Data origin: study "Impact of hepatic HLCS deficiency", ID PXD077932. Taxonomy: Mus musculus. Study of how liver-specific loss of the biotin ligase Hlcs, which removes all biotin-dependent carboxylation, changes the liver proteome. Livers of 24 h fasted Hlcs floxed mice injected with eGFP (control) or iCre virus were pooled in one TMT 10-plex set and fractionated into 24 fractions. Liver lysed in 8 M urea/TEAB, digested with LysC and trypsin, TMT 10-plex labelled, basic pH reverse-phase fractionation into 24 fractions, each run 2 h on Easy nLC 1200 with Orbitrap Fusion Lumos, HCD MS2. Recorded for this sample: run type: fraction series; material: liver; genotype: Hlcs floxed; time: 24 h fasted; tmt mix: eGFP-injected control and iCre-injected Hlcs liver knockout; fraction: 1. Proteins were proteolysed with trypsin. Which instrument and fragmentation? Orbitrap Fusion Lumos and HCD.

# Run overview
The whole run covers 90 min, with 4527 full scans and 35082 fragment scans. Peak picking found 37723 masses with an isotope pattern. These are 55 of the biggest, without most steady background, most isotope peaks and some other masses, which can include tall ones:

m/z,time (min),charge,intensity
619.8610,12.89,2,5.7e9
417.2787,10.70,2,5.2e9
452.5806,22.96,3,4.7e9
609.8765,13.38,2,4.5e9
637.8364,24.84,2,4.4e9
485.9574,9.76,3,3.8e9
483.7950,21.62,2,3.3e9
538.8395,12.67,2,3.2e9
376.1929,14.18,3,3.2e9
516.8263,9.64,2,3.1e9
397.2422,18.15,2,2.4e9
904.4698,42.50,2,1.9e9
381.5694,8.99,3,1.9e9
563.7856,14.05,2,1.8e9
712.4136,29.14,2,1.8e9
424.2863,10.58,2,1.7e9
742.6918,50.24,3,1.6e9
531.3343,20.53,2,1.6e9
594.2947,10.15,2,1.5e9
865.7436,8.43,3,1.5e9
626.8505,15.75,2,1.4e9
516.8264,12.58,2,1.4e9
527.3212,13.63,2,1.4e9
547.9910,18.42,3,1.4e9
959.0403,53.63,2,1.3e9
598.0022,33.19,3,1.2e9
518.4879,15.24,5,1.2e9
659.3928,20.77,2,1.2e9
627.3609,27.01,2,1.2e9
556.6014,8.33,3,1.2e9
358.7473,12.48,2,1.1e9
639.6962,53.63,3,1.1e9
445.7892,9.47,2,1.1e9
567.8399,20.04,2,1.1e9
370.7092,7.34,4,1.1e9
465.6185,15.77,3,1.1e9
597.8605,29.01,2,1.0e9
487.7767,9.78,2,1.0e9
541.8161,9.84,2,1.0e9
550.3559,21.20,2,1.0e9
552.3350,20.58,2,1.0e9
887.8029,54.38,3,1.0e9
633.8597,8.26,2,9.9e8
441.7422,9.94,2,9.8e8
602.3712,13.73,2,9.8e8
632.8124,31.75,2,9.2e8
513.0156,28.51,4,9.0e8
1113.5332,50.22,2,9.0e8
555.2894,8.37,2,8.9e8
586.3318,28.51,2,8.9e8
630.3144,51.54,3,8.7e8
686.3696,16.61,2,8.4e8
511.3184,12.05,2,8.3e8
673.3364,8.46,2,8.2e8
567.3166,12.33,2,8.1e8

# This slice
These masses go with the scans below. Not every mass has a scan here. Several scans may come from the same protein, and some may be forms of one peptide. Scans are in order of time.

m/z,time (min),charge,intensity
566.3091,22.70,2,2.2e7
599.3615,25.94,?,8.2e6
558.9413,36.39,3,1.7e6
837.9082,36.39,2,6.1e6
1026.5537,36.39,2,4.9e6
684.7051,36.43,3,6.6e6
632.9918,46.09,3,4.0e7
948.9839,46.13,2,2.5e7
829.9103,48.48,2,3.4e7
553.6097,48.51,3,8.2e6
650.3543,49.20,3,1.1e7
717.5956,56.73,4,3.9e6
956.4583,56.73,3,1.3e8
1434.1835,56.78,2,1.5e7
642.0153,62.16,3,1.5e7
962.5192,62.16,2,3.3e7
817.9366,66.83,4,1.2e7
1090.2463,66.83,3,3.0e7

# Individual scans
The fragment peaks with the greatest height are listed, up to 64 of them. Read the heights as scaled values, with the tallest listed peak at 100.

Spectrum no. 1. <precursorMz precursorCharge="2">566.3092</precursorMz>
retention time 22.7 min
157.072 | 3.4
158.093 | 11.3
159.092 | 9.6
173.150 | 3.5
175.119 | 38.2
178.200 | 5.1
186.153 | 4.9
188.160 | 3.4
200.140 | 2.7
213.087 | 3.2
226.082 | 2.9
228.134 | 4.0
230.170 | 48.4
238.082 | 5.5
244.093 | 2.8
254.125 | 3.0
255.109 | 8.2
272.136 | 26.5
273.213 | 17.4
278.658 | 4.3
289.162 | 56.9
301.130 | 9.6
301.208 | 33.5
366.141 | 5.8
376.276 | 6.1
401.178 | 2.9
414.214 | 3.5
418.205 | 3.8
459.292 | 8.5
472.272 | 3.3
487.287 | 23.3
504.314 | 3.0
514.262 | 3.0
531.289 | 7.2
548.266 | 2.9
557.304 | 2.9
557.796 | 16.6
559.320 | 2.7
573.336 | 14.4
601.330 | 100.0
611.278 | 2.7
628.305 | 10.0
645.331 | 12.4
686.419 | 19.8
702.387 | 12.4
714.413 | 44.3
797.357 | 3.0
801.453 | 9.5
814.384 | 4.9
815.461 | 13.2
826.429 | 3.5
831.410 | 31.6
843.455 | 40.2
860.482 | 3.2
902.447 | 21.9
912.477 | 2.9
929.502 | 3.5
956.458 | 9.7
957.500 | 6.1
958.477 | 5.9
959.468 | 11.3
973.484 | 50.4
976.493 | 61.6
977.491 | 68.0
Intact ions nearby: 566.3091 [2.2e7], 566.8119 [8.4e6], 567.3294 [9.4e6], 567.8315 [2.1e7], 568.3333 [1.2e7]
Possible peptides:
1. [TMT6plex]-AWNLENR [confident, 99%]
Peak identities:
157.072 | 3.4 "n/a"
158.093 | 11.3 "y1-NH3"
159.092 | 9.6 "immonium W"
173.150 | 3.5 "n/a"
175.119 | 38.2 "y1"
178.200 | 5.1 "n/a"
186.153 | 4.9 "n/a"
188.160 | 3.4 "n/a"
200.140 | 2.7 "internal NL-CO"
213.087 | 3.2 "n/a"
226.082 | 2.9 "internal EN-H2O"
228.134 | 4.0 "internal NL"
230.170 | 48.4 "tag ion"
238.082 | 5.5 "n/a"
244.093 | 2.8 "internal EN"
254.125 | 3.0 "n/a"
255.109 | 8.2 "n/a"
272.136 | 26.5 "y2-NH3"
273.213 | 17.4 "a1"
278.658 | 4.3 "n/a"
289.162 | 56.9 "y2"
301.130 | 9.6 "internal WN"
301.208 | 33.5 "b1"
366.141 | 5.8 "n/a"
376.276 | 6.1 "n/a"
401.178 | 2.9 "y3-NH3"
414.214 | 3.5 "internal WNL"
418.205 | 3.8 "y3"
459.292 | 8.5 "a2"
472.272 | 3.3 "n/a"
487.287 | 23.3 "b2"
504.314 | 3.0 "n/a"
514.262 | 3.0 "y4-NH3"
531.289 | 7.2 "y4"
548.266 | 2.9 "n/a"
557.304 | 2.9 "p-H2O++"
557.796 | 16.6 "p-NH3++"
559.320 | 2.7 "n/a"
573.336 | 14.4 "a3"
601.330 | 100.0 "b3"
611.278 | 2.7 "n/a"
628.305 | 10.0 "y5-NH3"
645.331 | 12.4 "y5"
686.419 | 19.8 "a4"
702.387 | 12.4 "n/a"
714.413 | 44.3 "b4"
797.357 | 3.0 "n/a"
801.453 | 9.5 "n/a"
814.384 | 4.9 "y6-NH3"
815.461 | 13.2 "a5"
826.429 | 3.5 "b5-NH3"
831.410 | 31.6 "y6"
843.455 | 40.2 "b5"
860.482 | 3.2 "n/a"
902.447 | 21.9 "n/a"
912.477 | 2.9 "n/a"
929.502 | 3.5 "a6"
956.458 | 9.7 "n/a"
957.500 | 6.1 "b6"
958.477 | 5.9 "n/a"
959.468 | 11.3 "n/a"
973.484 | 50.4 "n/a"
976.493 | 61.6 "n/a"
977.491 | 68.0 "n/a"

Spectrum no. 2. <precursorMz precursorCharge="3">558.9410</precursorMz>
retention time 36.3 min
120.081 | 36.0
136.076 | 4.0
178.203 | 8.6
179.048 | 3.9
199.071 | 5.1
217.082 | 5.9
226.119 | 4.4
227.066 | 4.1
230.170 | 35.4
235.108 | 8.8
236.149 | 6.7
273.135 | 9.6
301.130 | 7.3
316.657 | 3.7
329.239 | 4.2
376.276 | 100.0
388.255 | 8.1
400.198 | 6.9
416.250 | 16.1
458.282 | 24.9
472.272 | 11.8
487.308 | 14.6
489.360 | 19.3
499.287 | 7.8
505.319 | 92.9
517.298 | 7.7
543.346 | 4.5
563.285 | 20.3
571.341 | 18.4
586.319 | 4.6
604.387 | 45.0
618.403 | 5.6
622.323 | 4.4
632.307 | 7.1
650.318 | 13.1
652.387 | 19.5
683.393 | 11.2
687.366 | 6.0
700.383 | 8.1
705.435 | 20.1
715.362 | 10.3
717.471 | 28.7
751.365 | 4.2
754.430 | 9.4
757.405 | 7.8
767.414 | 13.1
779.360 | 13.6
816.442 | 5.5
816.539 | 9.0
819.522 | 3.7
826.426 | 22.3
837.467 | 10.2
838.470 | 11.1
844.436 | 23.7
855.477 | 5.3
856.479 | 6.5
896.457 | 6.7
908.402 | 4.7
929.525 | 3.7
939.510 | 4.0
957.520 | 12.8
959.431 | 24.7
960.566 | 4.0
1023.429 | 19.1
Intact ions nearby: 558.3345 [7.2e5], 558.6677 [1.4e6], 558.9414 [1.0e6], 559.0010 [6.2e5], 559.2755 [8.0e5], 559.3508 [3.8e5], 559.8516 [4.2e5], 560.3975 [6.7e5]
Possible peptides:
1. [TMT6plex]-WM[Oxidation]SEEDFEK[TMT6plex] [confident, 99%]
Peak identities:
120.081 | 36.0 "immonium F"
136.076 | 4.0 "n/a"
178.203 | 8.6 "n/a"
179.048 | 3.9 "n/a"
199.071 | 5.1 "internal SE-H2O"
217.082 | 5.9 "internal SE"
226.119 | 4.4 "n/a"
227.066 | 4.1 "n/a"
230.170 | 35.4 "tag ion"
235.108 | 8.8 "n/a"
236.149 | 6.7 "n/a"
273.135 | 9.6 "n/a"
301.130 | 7.3 "n/a"
316.657 | 3.7 "n/a"
329.239 | 4.2 "n/a"
376.276 | 100.0 "y1"
388.255 | 8.1 "a1"
400.198 | 6.9 "n/a"
416.250 | 16.1 "b1"
458.282 | 24.9 "n/a"
472.272 | 11.8 "n/a"
487.308 | 14.6 "y2-H2O"
489.360 | 19.3 "n/a"
499.287 | 7.8 "b2-CH4SO"
505.319 | 92.9 "y2"
517.298 | 7.7 "n/a"
543.346 | 4.5 "n/a"
563.285 | 20.3 "b2"
571.341 | 18.4 "n/a"
586.319 | 4.6 "b3-CH4SO"
604.387 | 45.0 "n/a"
618.403 | 5.6 "n/a"
622.323 | 4.4 "a3"
632.307 | 7.1 "b3-H2O"
650.318 | 13.1 "b3"
652.387 | 19.5 "y3"
683.393 | 11.2 "n/a"
687.366 | 6.0 "n/a"
700.383 | 8.1 "n/a"
705.435 | 20.1 "n/a"
715.362 | 10.3 "b4-CH4SO"
717.471 | 28.7 "n/a"
751.365 | 4.2 "a4"
754.430 | 9.4 "n/a"
757.405 | 7.8 "n/a"
767.414 | 13.1 "y4"
779.360 | 13.6 "b4"
816.442 | 5.5 "n/a"
816.539 | 9.0 "n/a"
819.522 | 3.7 "n/a"
826.426 | 22.3 "n/a"
837.467 | 10.2 "n/a"
838.470 | 11.1 "n/a"
844.436 | 23.7 "n/a"
855.477 | 5.3 "n/a"
856.479 | 6.5 "n/a"
896.457 | 6.7 "y5"
908.402 | 4.7 "b5"
929.525 | 3.7 "n/a"
939.510 | 4.0 "n/a"
957.520 | 12.8 "n/a"
959.431 | 24.7 "b6-CH4SO"
960.566 | 4.0 "n/a"
1023.429 | 19.1 "b6"
Probably mixed in: [TMT6plex]-VEPQATISEIK[TMT6plex] (3+), giving b2 458.28, y2 489.36, y3 618.40, b4 683.39, y4 705.44, b5 754.43, b6 855.48

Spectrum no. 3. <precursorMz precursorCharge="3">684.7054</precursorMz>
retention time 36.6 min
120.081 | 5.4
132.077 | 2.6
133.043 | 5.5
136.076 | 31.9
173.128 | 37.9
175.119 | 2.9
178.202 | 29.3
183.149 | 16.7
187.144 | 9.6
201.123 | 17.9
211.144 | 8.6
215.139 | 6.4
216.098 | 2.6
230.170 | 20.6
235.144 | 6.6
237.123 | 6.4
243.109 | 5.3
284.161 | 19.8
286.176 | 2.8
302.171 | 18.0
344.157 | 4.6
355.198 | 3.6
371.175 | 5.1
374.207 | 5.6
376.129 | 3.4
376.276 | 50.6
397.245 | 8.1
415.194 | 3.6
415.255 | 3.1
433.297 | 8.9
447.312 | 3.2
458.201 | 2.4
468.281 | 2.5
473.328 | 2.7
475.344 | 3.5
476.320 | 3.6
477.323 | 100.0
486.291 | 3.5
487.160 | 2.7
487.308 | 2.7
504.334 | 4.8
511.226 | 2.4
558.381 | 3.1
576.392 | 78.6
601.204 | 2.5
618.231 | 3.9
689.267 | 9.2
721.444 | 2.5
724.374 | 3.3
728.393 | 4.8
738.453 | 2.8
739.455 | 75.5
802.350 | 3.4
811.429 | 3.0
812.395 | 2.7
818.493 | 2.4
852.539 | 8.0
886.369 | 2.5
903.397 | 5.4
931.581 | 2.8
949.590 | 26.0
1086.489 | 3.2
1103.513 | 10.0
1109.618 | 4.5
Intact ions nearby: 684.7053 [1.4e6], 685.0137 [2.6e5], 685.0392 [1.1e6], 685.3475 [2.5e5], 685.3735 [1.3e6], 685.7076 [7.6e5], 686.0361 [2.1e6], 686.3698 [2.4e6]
Possible peptides:
1. SITIANQTNC[Carbamidomethyl]PLYVTK[TMT6plex] [confident, 99%]
Peak identities:
120.081 | 5.4 "n/a"
132.077 | 2.6 "n/a"
133.043 | 5.5 "immonium C(cam)"
136.076 | 31.9 "immonium Y"
173.128 | 37.9 "a2"
175.119 | 2.9 "n/a"
178.202 | 29.3 "n/a"
183.149 | 16.7 "internal PL-CO"
187.144 | 9.6 "internal IT-CO"
201.123 | 17.9 "b2"
211.144 | 8.6 "internal PL"
215.139 | 6.4 "internal IT"
216.098 | 2.6 "internal TN"
230.170 | 20.6 "tag ion"
235.144 | 6.6 "n/a"
237.123 | 6.4 "n/a"
243.109 | 5.3 "internal NQ"
284.161 | 19.8 "b3-H2O"
286.176 | 2.8 "internal TIA"
302.171 | 18.0 "b3"
344.157 | 4.6 "internal NQT"
355.198 | 3.6 "n/a"
371.175 | 5.1 "internal C[Carbamidomethyl]PL"
374.207 | 5.6 "internal PLY"
376.129 | 3.4 "internal TNC[Carbamidomethyl]"
376.276 | 50.6 "y1"
397.245 | 8.1 "b4-H2O"
415.194 | 3.6 "internal ANQT"
415.255 | 3.1 "b4"
433.297 | 8.9 "n/a"
447.312 | 3.2 "n/a"
458.201 | 2.4 "internal NQTN"
468.281 | 2.5 "b5-H2O"
473.328 | 2.7 "n/a"
475.344 | 3.5 "n/a"
476.320 | 3.6 "n/a"
477.323 | 100.0 "y2"
486.291 | 3.5 "b5"
487.160 | 2.7 "n/a"
487.308 | 2.7 "n/a"
504.334 | 4.8 "n/a"
511.226 | 2.4 "n/a"
558.381 | 3.1 "y3-H2O"
576.392 | 78.6 "y3"
601.204 | 2.5 "n/a"
618.231 | 3.9 "n/a"
689.267 | 9.2 "n/a"
721.444 | 2.5 "y4-H2O"
724.374 | 3.3 "n/a"
728.393 | 4.8 "b7"
738.453 | 2.8 "n/a"
739.455 | 75.5 "y4"
802.350 | 3.4 "n/a"
811.429 | 3.0 "b8-H2O"
812.395 | 2.7 "n/a"
818.493 | 2.4 "n/a"
852.539 | 8.0 "y5"
886.369 | 2.5 "n/a"
903.397 | 5.4 "n/a"
931.581 | 2.8 "y6-H2O"
949.590 | 26.0 "y6"
1086.489 | 3.2 "b10-NH3"
1103.513 | 10.0 "b10"
1109.618 | 4.5 "y7"

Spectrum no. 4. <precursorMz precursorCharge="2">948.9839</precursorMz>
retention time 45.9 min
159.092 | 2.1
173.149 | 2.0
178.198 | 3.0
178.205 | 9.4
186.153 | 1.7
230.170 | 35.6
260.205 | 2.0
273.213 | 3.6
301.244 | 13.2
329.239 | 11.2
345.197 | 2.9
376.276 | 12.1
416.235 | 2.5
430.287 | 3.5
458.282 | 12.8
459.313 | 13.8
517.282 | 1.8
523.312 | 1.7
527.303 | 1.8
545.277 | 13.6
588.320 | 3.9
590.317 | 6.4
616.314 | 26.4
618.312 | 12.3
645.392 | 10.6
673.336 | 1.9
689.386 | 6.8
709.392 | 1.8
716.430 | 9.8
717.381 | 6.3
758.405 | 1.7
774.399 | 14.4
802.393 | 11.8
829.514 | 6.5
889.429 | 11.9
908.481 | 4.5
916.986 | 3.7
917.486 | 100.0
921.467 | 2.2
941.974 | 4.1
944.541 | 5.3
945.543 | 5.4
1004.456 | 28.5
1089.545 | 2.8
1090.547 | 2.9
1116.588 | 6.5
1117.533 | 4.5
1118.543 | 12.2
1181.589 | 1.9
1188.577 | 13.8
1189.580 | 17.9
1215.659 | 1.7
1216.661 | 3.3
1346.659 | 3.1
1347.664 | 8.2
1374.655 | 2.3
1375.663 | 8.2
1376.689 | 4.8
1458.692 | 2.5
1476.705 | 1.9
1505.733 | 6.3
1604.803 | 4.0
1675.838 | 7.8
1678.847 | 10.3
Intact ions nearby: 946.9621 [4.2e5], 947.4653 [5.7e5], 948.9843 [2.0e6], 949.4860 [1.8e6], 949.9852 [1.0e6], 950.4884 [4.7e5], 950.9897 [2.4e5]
Possible peptides:
1. [TMT6plex]-VEC[Carbamidomethyl]VGDDIAWM[Oxidation]K[TMT6plex] [confident, 99%]
Peak identities:
159.092 | 2.1 "immonium W"
173.149 | 2.0 "n/a"
178.198 | 3.0 "n/a"
178.205 | 9.4 "n/a"
186.153 | 1.7 "n/a"
230.170 | 35.6 "tag ion"
260.205 | 2.0 "n/a"
273.213 | 3.6 "n/a"
301.244 | 13.2 "a1"
329.239 | 11.2 "b1"
345.197 | 2.9 "n/a"
376.276 | 12.1 "y1"
416.235 | 2.5 "n/a"
430.287 | 3.5 "a2"
458.282 | 12.8 "b2"
459.313 | 13.8 "y2-CH4SO"
517.282 | 1.8 "n/a"
523.312 | 1.7 "y2"
527.303 | 1.8 "n/a"
545.277 | 13.6 "n/a"
588.320 | 3.9 "n/a"
590.317 | 6.4 "a3"
616.314 | 26.4 "n/a"
618.312 | 12.3 "b3"
645.392 | 10.6 "y3-CH4SO"
673.336 | 1.9 "n/a"
689.386 | 6.8 "a4"
709.392 | 1.8 "y3"
716.430 | 9.8 "y4-CH4SO"
717.381 | 6.3 "b4"
758.405 | 1.7 "n/a"
774.399 | 14.4 "b5"
802.393 | 11.8 "n/a"
829.514 | 6.5 "y5-CH4SO"
889.429 | 11.9 "b6"
908.481 | 4.5 "n/a"
916.986 | 3.7 "p-CH4SO++"
917.486 | 100.0 "n/a"
921.467 | 2.2 "n/a"
941.974 | 4.1 "n/a"
944.541 | 5.3 "y6-CH4SO"
945.543 | 5.4 "y6-CH4SO isotope"
1004.456 | 28.5 "b7"
1089.545 | 2.8 "a8"
1090.547 | 2.9 "a8 isotope"
1116.588 | 6.5 "y8-CH4SO"
1117.533 | 4.5 "b8"
1118.543 | 12.2 "n/a"
1181.589 | 1.9 "n/a"
1188.577 | 13.8 "b9"
1189.580 | 17.9 "b9 isotope"
1215.659 | 1.7 "y9-CH4SO"
1216.661 | 3.3 "n/a"
1346.659 | 3.1 "a10"
1347.664 | 8.2 "n/a"
1374.655 | 2.3 "b10"
1375.663 | 8.2 "n/a"
1376.689 | 4.8 "n/a"
1458.692 | 2.5 "n/a"
1476.705 | 1.9 "n/a"
1505.733 | 6.3 "n/a"
1604.803 | 4.0 "n/a"
1675.838 | 7.8 "n/a"
1678.847 | 10.3 "n/a"

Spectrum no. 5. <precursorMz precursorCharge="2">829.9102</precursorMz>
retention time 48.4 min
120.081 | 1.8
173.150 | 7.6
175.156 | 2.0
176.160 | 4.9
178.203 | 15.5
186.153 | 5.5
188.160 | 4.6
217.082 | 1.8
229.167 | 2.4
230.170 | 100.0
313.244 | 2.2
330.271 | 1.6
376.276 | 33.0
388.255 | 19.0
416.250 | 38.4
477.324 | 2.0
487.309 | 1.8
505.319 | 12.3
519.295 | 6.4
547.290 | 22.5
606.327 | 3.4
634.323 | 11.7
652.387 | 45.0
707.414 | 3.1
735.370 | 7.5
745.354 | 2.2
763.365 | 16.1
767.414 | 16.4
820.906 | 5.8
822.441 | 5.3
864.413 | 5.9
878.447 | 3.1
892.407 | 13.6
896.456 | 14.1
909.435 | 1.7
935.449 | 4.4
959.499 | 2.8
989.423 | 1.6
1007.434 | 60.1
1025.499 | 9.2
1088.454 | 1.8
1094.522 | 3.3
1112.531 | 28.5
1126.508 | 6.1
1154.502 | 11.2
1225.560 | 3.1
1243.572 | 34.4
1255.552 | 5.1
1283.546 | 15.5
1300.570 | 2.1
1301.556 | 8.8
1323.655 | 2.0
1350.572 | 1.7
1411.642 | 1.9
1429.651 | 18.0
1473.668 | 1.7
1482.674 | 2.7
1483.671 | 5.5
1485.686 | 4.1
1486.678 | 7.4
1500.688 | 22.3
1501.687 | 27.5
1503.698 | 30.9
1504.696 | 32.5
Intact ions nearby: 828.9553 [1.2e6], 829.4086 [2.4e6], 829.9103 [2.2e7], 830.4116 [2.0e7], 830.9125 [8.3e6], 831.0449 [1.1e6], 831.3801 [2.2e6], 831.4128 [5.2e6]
Compared with scan 2, the neutral mass is about 16.00 Da lighter. Shared peaks include scan 2's b1, y1, y2, y3, y4 and y5. Moved by the same mass: scan 2's b2 to 547.29, b3 to 634.32, b4 to 763.37, b5 to 892.41, b6 to 1007.43.
Possible peptides:
1. [TMT6plex]-WMSEEDFEK[TMT6plex] [confident, 99%]
Peak identities:
120.081 | 1.8 "immonium F"
173.150 | 7.6 "n/a"
175.156 | 2.0 "n/a"
176.160 | 4.9 "n/a"
178.203 | 15.5 "n/a"
186.153 | 5.5 "n/a"
188.160 | 4.6 "n/a"
217.082 | 1.8 "internal SE"
229.167 | 2.4 "n/a"
230.170 | 100.0 "tag ion"
313.244 | 2.2 "n/a"
330.271 | 1.6 "n/a"
376.276 | 33.0 "y1"
388.255 | 19.0 "a1"
416.250 | 38.4 "b1"
477.324 | 2.0 "n/a"
487.309 | 1.8 "y2-H2O"
505.319 | 12.3 "y2"
519.295 | 6.4 "a2"
547.290 | 22.5 "b2"
606.327 | 3.4 "a3"
634.323 | 11.7 "b3"
652.387 | 45.0 "y3"
707.414 | 3.1 "n/a"
735.370 | 7.5 "a4"
745.354 | 2.2 "b4-H2O"
763.365 | 16.1 "b4"
767.414 | 16.4 "y4"
820.906 | 5.8 "p-H2O++"
822.441 | 5.3 "n/a"
864.413 | 5.9 "a5"
878.447 | 3.1 "y5-H2O"
892.407 | 13.6 "b5"
896.456 | 14.1 "y5"
909.435 | 1.7 "n/a"
935.449 | 4.4 "n/a"
959.499 | 2.8 "n/a"
989.423 | 1.6 "b6-H2O"
1007.434 | 60.1 "b6"
1025.499 | 9.2 "y6"
1088.454 | 1.8 "n/a"
1094.522 | 3.3 "y7-H2O"
1112.531 | 28.5 "y7"
1126.508 | 6.1 "a7"
1154.502 | 11.2 "b7"
1225.560 | 3.1 "y8-H2O"
1243.572 | 34.4 "y8"
1255.552 | 5.1 "a8"
1283.546 | 15.5 "b8"
1300.570 | 2.1 "n/a"
1301.556 | 8.8 "n/a"
1323.655 | 2.0 "n/a"
1350.572 | 1.7 "n/a"
1411.642 | 1.9 "n/a"
1429.651 | 18.0 "n/a"
1473.668 | 1.7 "n/a"
1482.674 | 2.7 "n/a"
1483.671 | 5.5 "n/a"
1485.686 | 4.1 "n/a"
1486.678 | 7.4 "n/a"
1500.688 | 22.3 "n/a"
1501.687 | 27.5 "n/a"
1503.698 | 30.9 "n/a"
1504.696 | 32.5 "n/a"

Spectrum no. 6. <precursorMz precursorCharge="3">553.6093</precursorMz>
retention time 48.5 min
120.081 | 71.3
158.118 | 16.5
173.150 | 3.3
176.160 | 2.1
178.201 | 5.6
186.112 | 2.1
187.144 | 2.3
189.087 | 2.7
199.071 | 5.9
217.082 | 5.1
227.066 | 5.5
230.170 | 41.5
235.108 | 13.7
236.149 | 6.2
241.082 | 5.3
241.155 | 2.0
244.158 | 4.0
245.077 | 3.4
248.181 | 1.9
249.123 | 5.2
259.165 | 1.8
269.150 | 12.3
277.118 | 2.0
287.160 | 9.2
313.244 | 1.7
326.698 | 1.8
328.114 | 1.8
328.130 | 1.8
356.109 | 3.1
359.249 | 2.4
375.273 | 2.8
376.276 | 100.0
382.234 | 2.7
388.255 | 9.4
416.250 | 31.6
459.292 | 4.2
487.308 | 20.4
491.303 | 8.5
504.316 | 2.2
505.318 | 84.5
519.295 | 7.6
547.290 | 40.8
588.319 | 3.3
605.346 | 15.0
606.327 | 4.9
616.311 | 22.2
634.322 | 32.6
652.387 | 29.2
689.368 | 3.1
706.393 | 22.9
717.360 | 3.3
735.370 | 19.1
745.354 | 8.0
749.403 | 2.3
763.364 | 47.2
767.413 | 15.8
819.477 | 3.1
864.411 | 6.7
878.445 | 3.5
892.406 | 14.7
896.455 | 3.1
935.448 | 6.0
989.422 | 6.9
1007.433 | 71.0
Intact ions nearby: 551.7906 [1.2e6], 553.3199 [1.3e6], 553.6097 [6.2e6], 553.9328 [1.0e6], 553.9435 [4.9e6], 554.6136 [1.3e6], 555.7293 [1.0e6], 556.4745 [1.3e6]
Same neutral mass as scan 5, in a different charge state and at about the same time. The peaks in common include that scan's b4, b5, b6, y1, y2, y3, y4 and y5.
Possible peptides:
1. [TMT6plex]-WMSEEDFEK[TMT6plex] [confident, 99%]
Peak identities:
120.081 | 71.3 "immonium F"
158.118 | 16.5 "n/a"
173.150 | 3.3 "n/a"
176.160 | 2.1 "n/a"
178.201 | 5.6 "n/a"
186.112 | 2.1 "n/a"
187.144 | 2.3 "n/a"
189.087 | 2.7 "internal SE-CO"
199.071 | 5.9 "internal SE-H2O"
217.082 | 5.1 "internal SE"
227.066 | 5.5 "internal ED-H2O"
230.170 | 41.5 "tag ion"
235.108 | 13.7 "n/a"
236.149 | 6.2 "n/a"
241.082 | 5.3 "n/a"
241.155 | 2.0 "n/a"
244.158 | 4.0 "y2-H2O++"
245.077 | 3.4 "internal ED"
248.181 | 1.9 "n/a"
249.123 | 5.2 "internal FE-CO"
259.165 | 1.8 "n/a"
269.150 | 12.3 "n/a"
277.118 | 2.0 "internal FE"
287.160 | 9.2 "n/a"
313.244 | 1.7 "n/a"
326.698 | 1.8 "y3++"
328.114 | 1.8 "n/a"
328.130 | 1.8 "n/a"
356.109 | 3.1 "n/a"
359.249 | 2.4 "y1-NH3"
375.273 | 2.8 "n/a"
376.276 | 100.0 "y1"
382.234 | 2.7 "n/a"
388.255 | 9.4 "a1"
416.250 | 31.6 "b1"
459.292 | 4.2 "n/a"
487.308 | 20.4 "y2-H2O"
491.303 | 8.5 "n/a"
504.316 | 2.2 "n/a"
505.318 | 84.5 "y2"
519.295 | 7.6 "a2"
547.290 | 40.8 "b2"
588.319 | 3.3 "n/a"
605.346 | 15.0 "n/a"
606.327 | 4.9 "a3"
616.311 | 22.2 "b3-H2O"
634.322 | 32.6 "b3"
652.387 | 29.2 "y3"
689.368 | 3.1 "n/a"
706.393 | 22.9 "n/a"
717.360 | 3.3 "n/a"
735.370 | 19.1 "a4"
745.354 | 8.0 "b4-H2O"
749.403 | 2.3 "y4-H2O"
763.364 | 47.2 "b4"
767.413 | 15.8 "y4"
819.477 | 3.1 "n/a"
864.411 | 6.7 "a5"
878.445 | 3.5 "y5-H2O"
892.406 | 14.7 "b5"
896.455 | 3.1 "y5"
935.448 | 6.0 "n/a"
989.422 | 6.9 "b6-H2O"
1007.433 | 71.0 "b6"

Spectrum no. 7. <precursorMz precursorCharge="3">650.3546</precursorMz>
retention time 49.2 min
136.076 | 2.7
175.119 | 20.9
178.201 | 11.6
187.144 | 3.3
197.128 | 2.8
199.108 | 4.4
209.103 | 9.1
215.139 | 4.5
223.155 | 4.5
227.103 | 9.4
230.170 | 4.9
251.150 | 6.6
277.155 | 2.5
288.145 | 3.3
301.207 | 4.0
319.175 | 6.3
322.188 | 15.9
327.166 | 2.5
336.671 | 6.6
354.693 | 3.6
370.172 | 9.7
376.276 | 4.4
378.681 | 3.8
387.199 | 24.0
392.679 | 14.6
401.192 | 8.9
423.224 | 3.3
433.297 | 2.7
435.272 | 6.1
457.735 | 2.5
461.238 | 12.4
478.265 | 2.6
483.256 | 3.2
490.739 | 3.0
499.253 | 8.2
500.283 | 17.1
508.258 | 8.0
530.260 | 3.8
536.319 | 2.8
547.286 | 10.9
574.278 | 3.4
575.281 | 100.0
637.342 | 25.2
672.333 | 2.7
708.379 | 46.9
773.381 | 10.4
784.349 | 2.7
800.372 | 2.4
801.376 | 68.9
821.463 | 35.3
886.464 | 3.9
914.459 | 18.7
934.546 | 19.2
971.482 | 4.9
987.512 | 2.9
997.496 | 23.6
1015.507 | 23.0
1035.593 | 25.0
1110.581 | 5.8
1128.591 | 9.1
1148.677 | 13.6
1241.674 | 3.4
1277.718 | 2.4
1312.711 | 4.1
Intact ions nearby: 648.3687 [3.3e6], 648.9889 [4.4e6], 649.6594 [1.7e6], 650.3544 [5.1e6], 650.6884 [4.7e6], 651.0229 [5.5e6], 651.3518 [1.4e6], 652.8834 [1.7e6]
Possible peptides:
1. [TMT6plex]-AC[Carbamidomethyl]NPELTLIAHLPDR [confident, 99%]
Peak identities:
136.076 | 2.7 "n/a"
175.119 | 20.9 "y1"
178.201 | 11.6 "n/a"
187.144 | 3.3 "internal LT-CO"
197.128 | 2.8 "internal LT-H2O"
199.108 | 4.4 "internal PE-CO"
209.103 | 9.1 "internal AH"
215.139 | 4.5 "internal LT"
223.155 | 4.5 "internal HL-CO"
227.103 | 9.4 "internal PE"
230.170 | 4.9 "tag ion"
251.150 | 6.6 "internal HL"
277.155 | 2.5 "n/a"
288.145 | 3.3 "n/a"
301.207 | 4.0 "b1"
319.175 | 6.3 "y5++"
322.188 | 15.9 "internal IAH"
327.166 | 2.5 "n/a"
336.671 | 6.6 "n/a"
354.693 | 3.6 "y6++"
370.172 | 9.7 "y3-NH3"
376.276 | 4.4 "n/a"
378.681 | 3.8 "n/a"
387.199 | 24.0 "y3"
392.679 | 14.6 "n/a"
401.192 | 8.9 "n/a"
423.224 | 3.3 "n/a"
433.297 | 2.7 "n/a"
435.272 | 6.1 "internal LIAH"
457.735 | 2.5 "n/a"
461.238 | 12.4 "b2"
478.265 | 2.6 "n/a"
483.256 | 3.2 "y4-NH3"
490.739 | 3.0 "n/a"
499.253 | 8.2 "n/a"
500.283 | 17.1 "y4"
508.258 | 8.0 "n/a"
530.260 | 3.8 "n/a"
536.319 | 2.8 "n/a"
547.286 | 10.9 "a3"
574.278 | 3.4 "n/a"
575.281 | 100.0 "b3"
637.342 | 25.2 "y5"
672.333 | 2.7 "b4"
708.379 | 46.9 "y6"
773.381 | 10.4 "a5"
784.349 | 2.7 "b5-NH3"
800.372 | 2.4 "n/a"
801.376 | 68.9 "b5"
821.463 | 35.3 "y7"
886.464 | 3.9 "a6"
914.459 | 18.7 "b6"
934.546 | 19.2 "y8"
971.482 | 4.9 "n/a"
987.512 | 2.9 "a7"
997.496 | 23.6 "b7-H2O"
1015.507 | 23.0 "b7"
1035.593 | 25.0 "y9"
1110.581 | 5.8 "b8-H2O"
1128.591 | 9.1 "b8"
1148.677 | 13.6 "y10"
1241.674 | 3.4 "b9"
1277.718 | 2.4 "y11"
1312.711 | 4.1 "b10"

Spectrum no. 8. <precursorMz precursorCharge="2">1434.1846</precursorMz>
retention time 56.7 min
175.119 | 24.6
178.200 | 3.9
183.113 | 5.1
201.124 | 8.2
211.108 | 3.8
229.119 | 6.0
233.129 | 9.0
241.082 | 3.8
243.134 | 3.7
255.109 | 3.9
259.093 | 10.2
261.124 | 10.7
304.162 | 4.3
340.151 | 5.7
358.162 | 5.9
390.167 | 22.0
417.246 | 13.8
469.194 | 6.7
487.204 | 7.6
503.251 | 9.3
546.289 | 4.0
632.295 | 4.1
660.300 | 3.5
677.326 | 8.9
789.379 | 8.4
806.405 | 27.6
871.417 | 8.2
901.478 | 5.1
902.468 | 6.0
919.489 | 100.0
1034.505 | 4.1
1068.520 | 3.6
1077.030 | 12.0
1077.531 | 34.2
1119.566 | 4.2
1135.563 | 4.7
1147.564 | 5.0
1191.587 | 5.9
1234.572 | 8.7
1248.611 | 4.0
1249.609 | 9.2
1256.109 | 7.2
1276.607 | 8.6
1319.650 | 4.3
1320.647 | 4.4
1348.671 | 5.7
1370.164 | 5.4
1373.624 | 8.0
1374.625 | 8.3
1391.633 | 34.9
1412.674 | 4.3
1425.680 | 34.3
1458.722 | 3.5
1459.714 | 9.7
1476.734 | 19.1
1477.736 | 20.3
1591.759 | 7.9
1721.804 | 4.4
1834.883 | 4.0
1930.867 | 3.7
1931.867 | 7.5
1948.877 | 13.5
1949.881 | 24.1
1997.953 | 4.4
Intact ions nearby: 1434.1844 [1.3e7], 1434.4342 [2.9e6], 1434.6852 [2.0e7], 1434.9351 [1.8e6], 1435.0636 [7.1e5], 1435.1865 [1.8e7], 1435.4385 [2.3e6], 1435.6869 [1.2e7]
Possible peptides:
1. EVEEIDRYLEDQVNTDLPYEIER [confident, 99%]
Peak identities:
175.119 | 24.6 "y1"
178.200 | 3.9 "n/a"
183.113 | 5.1 "n/a"
201.124 | 8.2 "a2"
211.108 | 3.8 "b2-H2O"
229.119 | 6.0 "b2"
233.129 | 9.0 "internal PY-CO"
241.082 | 3.8 "internal EE-H2O"
243.134 | 3.7 "internal EI"
255.109 | 3.9 "n/a"
259.093 | 10.2 "internal EE"
261.124 | 10.7 "internal PY"
304.162 | 4.3 "y2"
340.151 | 5.7 "b3-H2O"
358.162 | 5.9 "b3"
390.167 | 22.0 "internal PYE"
417.246 | 13.8 "y3"
469.194 | 6.7 "b4-H2O"
487.204 | 7.6 "b4"
503.251 | 9.3 "internal LPYE"
546.289 | 4.0 "y4"
632.295 | 4.1 "internal PYEIE"
660.300 | 3.5 "n/a"
677.326 | 8.9 "n/a"
789.379 | 8.4 "y6-NH3"
806.405 | 27.6 "y6"
871.417 | 8.2 "b7"
901.478 | 5.1 "y7-H2O"
902.468 | 6.0 "y7-NH3"
919.489 | 100.0 "y7"
1034.505 | 4.1 "n/a"
1068.520 | 3.6 "y17-NH3++"
1077.030 | 12.0 "y17++"
1077.531 | 34.2 "n/a"
1119.566 | 4.2 "a9"
1135.563 | 4.7 "y9"
1147.564 | 5.0 "b9"
1191.587 | 5.9 "n/a"
1234.572 | 8.7 "n/a"
1248.611 | 4.0 "a10"
1249.609 | 9.2 "y10"
1256.109 | 7.2 "n/a"
1276.607 | 8.6 "b10"
1319.650 | 4.3 "n/a"
1320.647 | 4.4 "n/a"
1348.671 | 5.7 "y11"
1370.164 | 5.4 "n/a"
1373.624 | 8.0 "b11-H2O"
1374.625 | 8.3 "b11-H2O isotope"
1391.633 | 34.9 "b11"
1412.674 | 4.3 "n/a"
1425.680 | 34.3 "p-NH3++"
1458.722 | 3.5 "y12-H2O"
1459.714 | 9.7 "y12-NH3"
1476.734 | 19.1 "y12"
1477.736 | 20.3 "y12 isotope"
1591.759 | 7.9 "y13"
1721.804 | 4.4 "n/a"
1834.883 | 4.0 "n/a"
1930.867 | 3.7 "b16-H2O"
1931.867 | 7.5 "b16-NH3"
1948.877 | 13.5 "b16"
1949.881 | 24.1 "b16 isotope"
1997.953 | 4.4 "n/a"

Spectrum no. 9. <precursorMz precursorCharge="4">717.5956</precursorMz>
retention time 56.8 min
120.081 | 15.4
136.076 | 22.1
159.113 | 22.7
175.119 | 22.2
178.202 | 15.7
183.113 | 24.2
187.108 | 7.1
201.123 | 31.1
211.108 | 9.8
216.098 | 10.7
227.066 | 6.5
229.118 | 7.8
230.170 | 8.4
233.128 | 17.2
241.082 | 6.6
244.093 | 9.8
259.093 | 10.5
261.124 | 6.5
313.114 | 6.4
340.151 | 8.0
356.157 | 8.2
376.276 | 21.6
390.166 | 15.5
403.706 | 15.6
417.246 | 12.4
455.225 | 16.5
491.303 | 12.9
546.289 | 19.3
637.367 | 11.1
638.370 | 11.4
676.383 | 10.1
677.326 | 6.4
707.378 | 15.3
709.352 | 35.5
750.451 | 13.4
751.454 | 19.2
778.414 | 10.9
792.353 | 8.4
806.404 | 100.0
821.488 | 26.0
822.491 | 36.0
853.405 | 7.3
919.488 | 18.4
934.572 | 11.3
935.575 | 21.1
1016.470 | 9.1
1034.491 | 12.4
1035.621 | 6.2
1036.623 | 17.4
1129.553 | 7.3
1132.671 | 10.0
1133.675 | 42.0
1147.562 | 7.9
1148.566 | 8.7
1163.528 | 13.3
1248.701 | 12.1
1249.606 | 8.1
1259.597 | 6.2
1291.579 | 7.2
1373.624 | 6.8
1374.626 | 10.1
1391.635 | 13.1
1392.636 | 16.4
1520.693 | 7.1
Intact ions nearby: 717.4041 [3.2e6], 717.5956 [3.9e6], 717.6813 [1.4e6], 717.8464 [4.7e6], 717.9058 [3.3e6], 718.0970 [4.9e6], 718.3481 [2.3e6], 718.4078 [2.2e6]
The same neutral mass as scan 8, at another charge and at about the same time. The peaks in common include that scan's b9, b11, y1, y3, y4, y6, y7 and y10.
Possible peptides:
1. EVEEIDRYLEDQVNTDLPYEIER [confident, 99%]
Peak identities:
120.081 | 15.4 "n/a"
136.076 | 22.1 "immonium Y"
159.113 | 22.7 "n/a"
175.119 | 22.2 "y1"
178.202 | 15.7 "n/a"
183.113 | 24.2 "n/a"
187.108 | 7.1 "n/a"
201.123 | 31.1 "a2"
211.108 | 9.8 "b2-H2O"
216.098 | 10.7 "internal NT"
227.066 | 6.5 "n/a"
229.118 | 7.8 "b2"
230.170 | 8.4 "n/a"
233.128 | 17.2 "internal PY-CO"
241.082 | 6.6 "internal EE-H2O"
244.093 | 9.8 "internal DQ"
259.093 | 10.5 "internal EE"
261.124 | 6.5 "internal PY"
313.114 | 6.4 "n/a"
340.151 | 8.0 "b3-H2O"
356.157 | 8.2 "n/a"
376.276 | 21.6 "n/a"
390.166 | 15.5 "internal PYE"
403.706 | 15.6 "y6++"
417.246 | 12.4 "y3"
455.225 | 16.5 "n/a"
491.303 | 12.9 "n/a"
546.289 | 19.3 "y4"
637.367 | 11.1 "n/a"
638.370 | 11.4 "n/a"
676.383 | 10.1 "n/a"
677.326 | 6.4 "n/a"
707.378 | 15.3 "n/a"
709.352 | 35.5 "y5"
750.451 | 13.4 "n/a"
751.454 | 19.2 "n/a"
778.414 | 10.9 "n/a"
792.353 | 8.4 "n/a"
806.404 | 100.0 "y6"
821.488 | 26.0 "n/a"
822.491 | 36.0 "n/a"
853.405 | 7.3 "b7-H2O"
919.488 | 18.4 "y7"
934.572 | 11.3 "n/a"
935.575 | 21.1 "n/a"
1016.470 | 9.1 "b8-H2O"
1034.491 | 12.4 "n/a"
1035.621 | 6.2 "n/a"
1036.623 | 17.4 "n/a"
1129.553 | 7.3 "b9-H2O"
1132.671 | 10.0 "n/a"
1133.675 | 42.0 "n/a"
1147.562 | 7.9 "b9"
1148.566 | 8.7 "b9 isotope"
1163.528 | 13.3 "n/a"
1248.701 | 12.1 "n/a"
1249.606 | 8.1 "y10"
1259.597 | 6.2 "n/a"
1291.579 | 7.2 "n/a"
1373.624 | 6.8 "b11-H2O"
1374.626 | 10.1 "b11-H2O isotope"
1391.635 | 13.1 "b11"
1392.636 | 16.4 "b11 isotope"
1520.693 | 7.1 "n/a"

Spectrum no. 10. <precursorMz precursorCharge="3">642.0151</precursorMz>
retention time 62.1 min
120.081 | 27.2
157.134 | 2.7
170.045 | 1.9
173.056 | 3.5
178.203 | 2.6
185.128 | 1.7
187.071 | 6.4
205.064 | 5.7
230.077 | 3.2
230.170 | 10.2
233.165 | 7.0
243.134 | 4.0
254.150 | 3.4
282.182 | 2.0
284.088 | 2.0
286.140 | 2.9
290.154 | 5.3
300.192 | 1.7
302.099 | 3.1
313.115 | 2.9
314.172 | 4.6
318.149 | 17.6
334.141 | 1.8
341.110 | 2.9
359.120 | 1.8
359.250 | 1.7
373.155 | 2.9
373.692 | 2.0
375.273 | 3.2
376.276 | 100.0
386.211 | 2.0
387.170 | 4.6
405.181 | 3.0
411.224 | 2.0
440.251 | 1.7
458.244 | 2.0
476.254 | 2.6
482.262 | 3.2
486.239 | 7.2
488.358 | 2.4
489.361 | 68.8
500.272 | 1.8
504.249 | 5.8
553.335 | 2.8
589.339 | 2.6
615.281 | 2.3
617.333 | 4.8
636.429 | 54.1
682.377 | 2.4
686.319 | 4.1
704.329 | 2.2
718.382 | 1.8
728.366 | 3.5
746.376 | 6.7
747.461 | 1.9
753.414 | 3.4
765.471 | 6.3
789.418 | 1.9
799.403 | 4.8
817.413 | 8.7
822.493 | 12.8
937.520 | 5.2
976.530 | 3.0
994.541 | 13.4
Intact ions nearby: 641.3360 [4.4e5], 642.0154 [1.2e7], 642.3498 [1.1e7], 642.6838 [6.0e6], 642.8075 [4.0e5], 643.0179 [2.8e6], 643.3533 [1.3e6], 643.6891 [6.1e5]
Possible peptides:
1. M[Oxidation]GISVLEALGDGEFIK[TMT6plex] [confident, 99%]
Peak identities:
120.081 | 27.2 "immonium F"
157.134 | 2.7 "internal AL-CO"
170.045 | 1.9 "n/a"
173.056 | 3.5 "internal GD"
178.203 | 2.6 "n/a"
185.128 | 1.7 "internal AL"
187.071 | 6.4 "internal GE"
205.064 | 5.7 "b2"
230.077 | 3.2 "internal GDG"
230.170 | 10.2 "tag ion"
233.165 | 7.0 "n/a"
243.134 | 4.0 "internal LE"
254.150 | 3.4 "b3-CH4SO"
282.182 | 2.0 "internal ISV-H2O"
284.088 | 2.0 "internal DGE-H2O"
286.140 | 2.9 "internal LGD"
290.154 | 5.3 "a3"
300.192 | 1.7 "internal ISV"
302.099 | 3.1 "internal DGE"
313.115 | 2.9 "n/a"
314.172 | 4.6 "internal LEA"
318.149 | 17.6 "b3"
334.141 | 1.8 "internal GEF"
341.110 | 2.9 "n/a"
359.120 | 1.8 "internal GDGE"
359.250 | 1.7 "y1-NH3"
373.155 | 2.9 "n/a"
373.692 | 2.0 "n/a"
375.273 | 3.2 "n/a"
376.276 | 100.0 "y1"
386.211 | 2.0 "n/a"
387.170 | 4.6 "b4-H2O"
405.181 | 3.0 "b4"
411.224 | 2.0 "n/a"
440.251 | 1.7 "b5-CH4SO"
458.244 | 2.0 "n/a"
476.254 | 2.6 "a5"
482.262 | 3.2 "n/a"
486.239 | 7.2 "b5-H2O"
488.358 | 2.4 "n/a"
489.361 | 68.8 "y2"
500.272 | 1.8 "n/a"
504.249 | 5.8 "b5"
553.335 | 2.8 "b6-CH4SO"
589.339 | 2.6 "a6"
615.281 | 2.3 "n/a"
617.333 | 4.8 "b6"
636.429 | 54.1 "y3"
682.377 | 2.4 "b7-CH4SO"
686.319 | 4.1 "n/a"
704.329 | 2.2 "n/a"
718.382 | 1.8 "a7"
728.366 | 3.5 "b7-H2O"
746.376 | 6.7 "b7"
747.461 | 1.9 "y4-H2O"
753.414 | 3.4 "b8-CH4SO"
765.471 | 6.3 "y4"
789.418 | 1.9 "a8"
799.403 | 4.8 "b8-H2O"
817.413 | 8.7 "b8"
822.493 | 12.8 "y5"
937.520 | 5.2 "y6"
976.530 | 3.0 "y7-H2O"
994.541 | 13.4 "y7"

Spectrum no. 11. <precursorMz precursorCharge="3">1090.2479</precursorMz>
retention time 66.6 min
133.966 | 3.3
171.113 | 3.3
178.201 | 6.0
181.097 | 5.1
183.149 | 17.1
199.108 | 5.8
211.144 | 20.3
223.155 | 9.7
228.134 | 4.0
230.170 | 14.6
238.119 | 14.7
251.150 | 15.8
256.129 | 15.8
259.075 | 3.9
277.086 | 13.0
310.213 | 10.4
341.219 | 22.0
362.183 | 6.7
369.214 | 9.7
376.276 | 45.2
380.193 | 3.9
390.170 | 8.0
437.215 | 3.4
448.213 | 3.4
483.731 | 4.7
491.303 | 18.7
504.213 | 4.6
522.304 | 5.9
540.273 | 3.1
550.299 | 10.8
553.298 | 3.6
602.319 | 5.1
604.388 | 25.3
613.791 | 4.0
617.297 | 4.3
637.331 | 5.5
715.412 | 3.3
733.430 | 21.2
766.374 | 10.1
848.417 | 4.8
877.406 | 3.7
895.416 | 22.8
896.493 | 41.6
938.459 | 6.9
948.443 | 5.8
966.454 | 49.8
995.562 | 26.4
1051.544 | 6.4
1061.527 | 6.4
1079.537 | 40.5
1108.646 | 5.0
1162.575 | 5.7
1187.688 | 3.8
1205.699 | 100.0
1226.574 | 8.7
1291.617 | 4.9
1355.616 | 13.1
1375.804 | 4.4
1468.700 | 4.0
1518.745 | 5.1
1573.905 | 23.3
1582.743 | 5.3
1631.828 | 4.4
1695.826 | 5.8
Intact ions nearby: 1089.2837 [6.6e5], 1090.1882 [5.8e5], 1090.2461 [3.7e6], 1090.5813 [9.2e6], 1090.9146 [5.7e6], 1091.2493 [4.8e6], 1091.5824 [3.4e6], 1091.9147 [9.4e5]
Possible peptides:
1. HLEGLSEEAIM[Oxidation]ELNLPTGIPIVYELDK[TMT6plex] [confident, 99%]
Peak identities:
133.966 | 3.3 "n/a"
171.113 | 3.3 "internal GL"
178.201 | 6.0 "n/a"
181.097 | 5.1 "internal PT-H2O"
183.149 | 17.1 "internal LP-CO"
199.108 | 5.8 "internal PT"
211.144 | 20.3 "internal LP"
223.155 | 9.7 "a2"
228.134 | 4.0 "internal LN"
230.170 | 14.6 "tag ion"
238.119 | 14.7 "internal PTG-H2O"
251.150 | 15.8 "b2"
256.129 | 15.8 "internal PTG"
259.075 | 3.9 "internal M[Oxidation]E-H2O"
277.086 | 13.0 "internal M[Oxidation]E"
310.213 | 10.4 "internal PIV"
341.219 | 22.0 "internal LNL"
362.183 | 6.7 "b3-H2O"
369.214 | 9.7 "internal LPTG"
376.276 | 45.2 "y1"
380.193 | 3.9 "b3"
390.170 | 8.0 "internal IM[Oxidation]E"
437.215 | 3.4 "b4"
448.213 | 3.4 "b8++"
483.731 | 4.7 "b9++"
491.303 | 18.7 "y2"
504.213 | 4.6 "internal M[Oxidation]ELN"
522.304 | 5.9 "a5"
540.273 | 3.1 "b10++"
550.299 | 10.8 "b5"
553.298 | 3.6 "n/a"
602.319 | 5.1 "internal PIVYE"
604.388 | 25.3 "y3"
613.791 | 4.0 "b11++"
617.297 | 4.3 "n/a"
637.331 | 5.5 "b6"
715.412 | 3.3 "y4-H2O"
733.430 | 21.2 "y4"
766.374 | 10.1 "b7"
848.417 | 4.8 "b15++"
877.406 | 3.7 "b8-H2O"
895.416 | 22.8 "b8"
896.493 | 41.6 "y5"
938.459 | 6.9 "b17-H2O++"
948.443 | 5.8 "b9-H2O"
966.454 | 49.8 "b9"
995.562 | 26.4 "y6"
1051.544 | 6.4 "a10"
1061.527 | 6.4 "b10-H2O"
1079.537 | 40.5 "b10"
1108.646 | 5.0 "y7"
1162.575 | 5.7 "b11-CH4SO"
1187.688 | 3.8 "y8-H2O"
1205.699 | 100.0 "y8"
1226.574 | 8.7 "b11"
1291.617 | 4.9 "b12-CH4SO"
1355.616 | 13.1 "b12"
1375.804 | 4.4 "y10"
1468.700 | 4.0 "b13"
1518.745 | 5.1 "b14-CH4SO"
1573.905 | 23.3 "y12"
1582.743 | 5.3 "b14"
1631.828 | 4.4 "b15-CH4SO"
1695.826 | 5.8 "b15"

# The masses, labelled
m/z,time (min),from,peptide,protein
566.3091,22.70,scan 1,[TMT6plex]-AWNLENR,Pgam1
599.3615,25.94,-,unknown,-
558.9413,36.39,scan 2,[TMT6plex]-WM[Oxidation]SEEDFEK[TMT6plex],Pck1
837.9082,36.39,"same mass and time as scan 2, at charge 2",[TMT6plex]-WM[Oxidation]SEEDFEK[TMT6plex],Pck1
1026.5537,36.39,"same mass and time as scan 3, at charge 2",SITIANQTNC[Carbamidomethyl]PLYVTK[TMT6plex],Dpysl2
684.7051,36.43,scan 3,SITIANQTNC[Carbamidomethyl]PLYVTK[TMT6plex],Dpysl2
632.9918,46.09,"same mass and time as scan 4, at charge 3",[TMT6plex]-VEC[Carbamidomethyl]VGDDIAWM[Oxidation]K[TMT6plex],Pck1
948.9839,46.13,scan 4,[TMT6plex]-VEC[Carbamidomethyl]VGDDIAWM[Oxidation]K[TMT6plex],Pck1
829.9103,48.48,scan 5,[TMT6plex]-WMSEEDFEK[TMT6plex],Pck1
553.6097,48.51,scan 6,[TMT6plex]-WMSEEDFEK[TMT6plex],Pck1
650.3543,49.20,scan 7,[TMT6plex]-AC[Carbamidomethyl]NPELTLIAHLPDR,Pck1
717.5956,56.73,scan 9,EVEEIDRYLEDQVNTDLPYEIER,Pck1
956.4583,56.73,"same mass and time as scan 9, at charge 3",EVEEIDRYLEDQVNTDLPYEIER,Pck1
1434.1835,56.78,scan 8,EVEEIDRYLEDQVNTDLPYEIER,Pck1
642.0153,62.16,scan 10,M[Oxidation]GISVLEALGDGEFIK[TMT6plex],Pck1
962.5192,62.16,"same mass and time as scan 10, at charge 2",M[Oxidation]GISVLEALGDGEFIK[TMT6plex],Pck1
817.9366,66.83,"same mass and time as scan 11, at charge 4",HLEGLSEEAIM[Oxidation]ELNLPTGIPIVYELDK[TMT6plex],Pgam1
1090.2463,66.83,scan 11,HLEGLSEEAIM[Oxidation]ELNLPTGIPIVYELDK[TMT6plex],Pgam1

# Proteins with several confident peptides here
- Scans 1 and 11: 2 peptides of Phosphoglycerate mutase 1 (Pgam1, Q9DBJ1). These scans cover residues 15-21 and 196-222 of its 254 residues.
- Scans 2, 4, 5, 6, 7, 8, 9 and 10: 5 peptides of Phosphoenolpyruvate carboxykinase, cytosolic [GTP] (Pck1, Q9Z2V4). These scans cover residues 116-124, 176-191, 211-225, 305-316 and 588-610 of its 622 residues.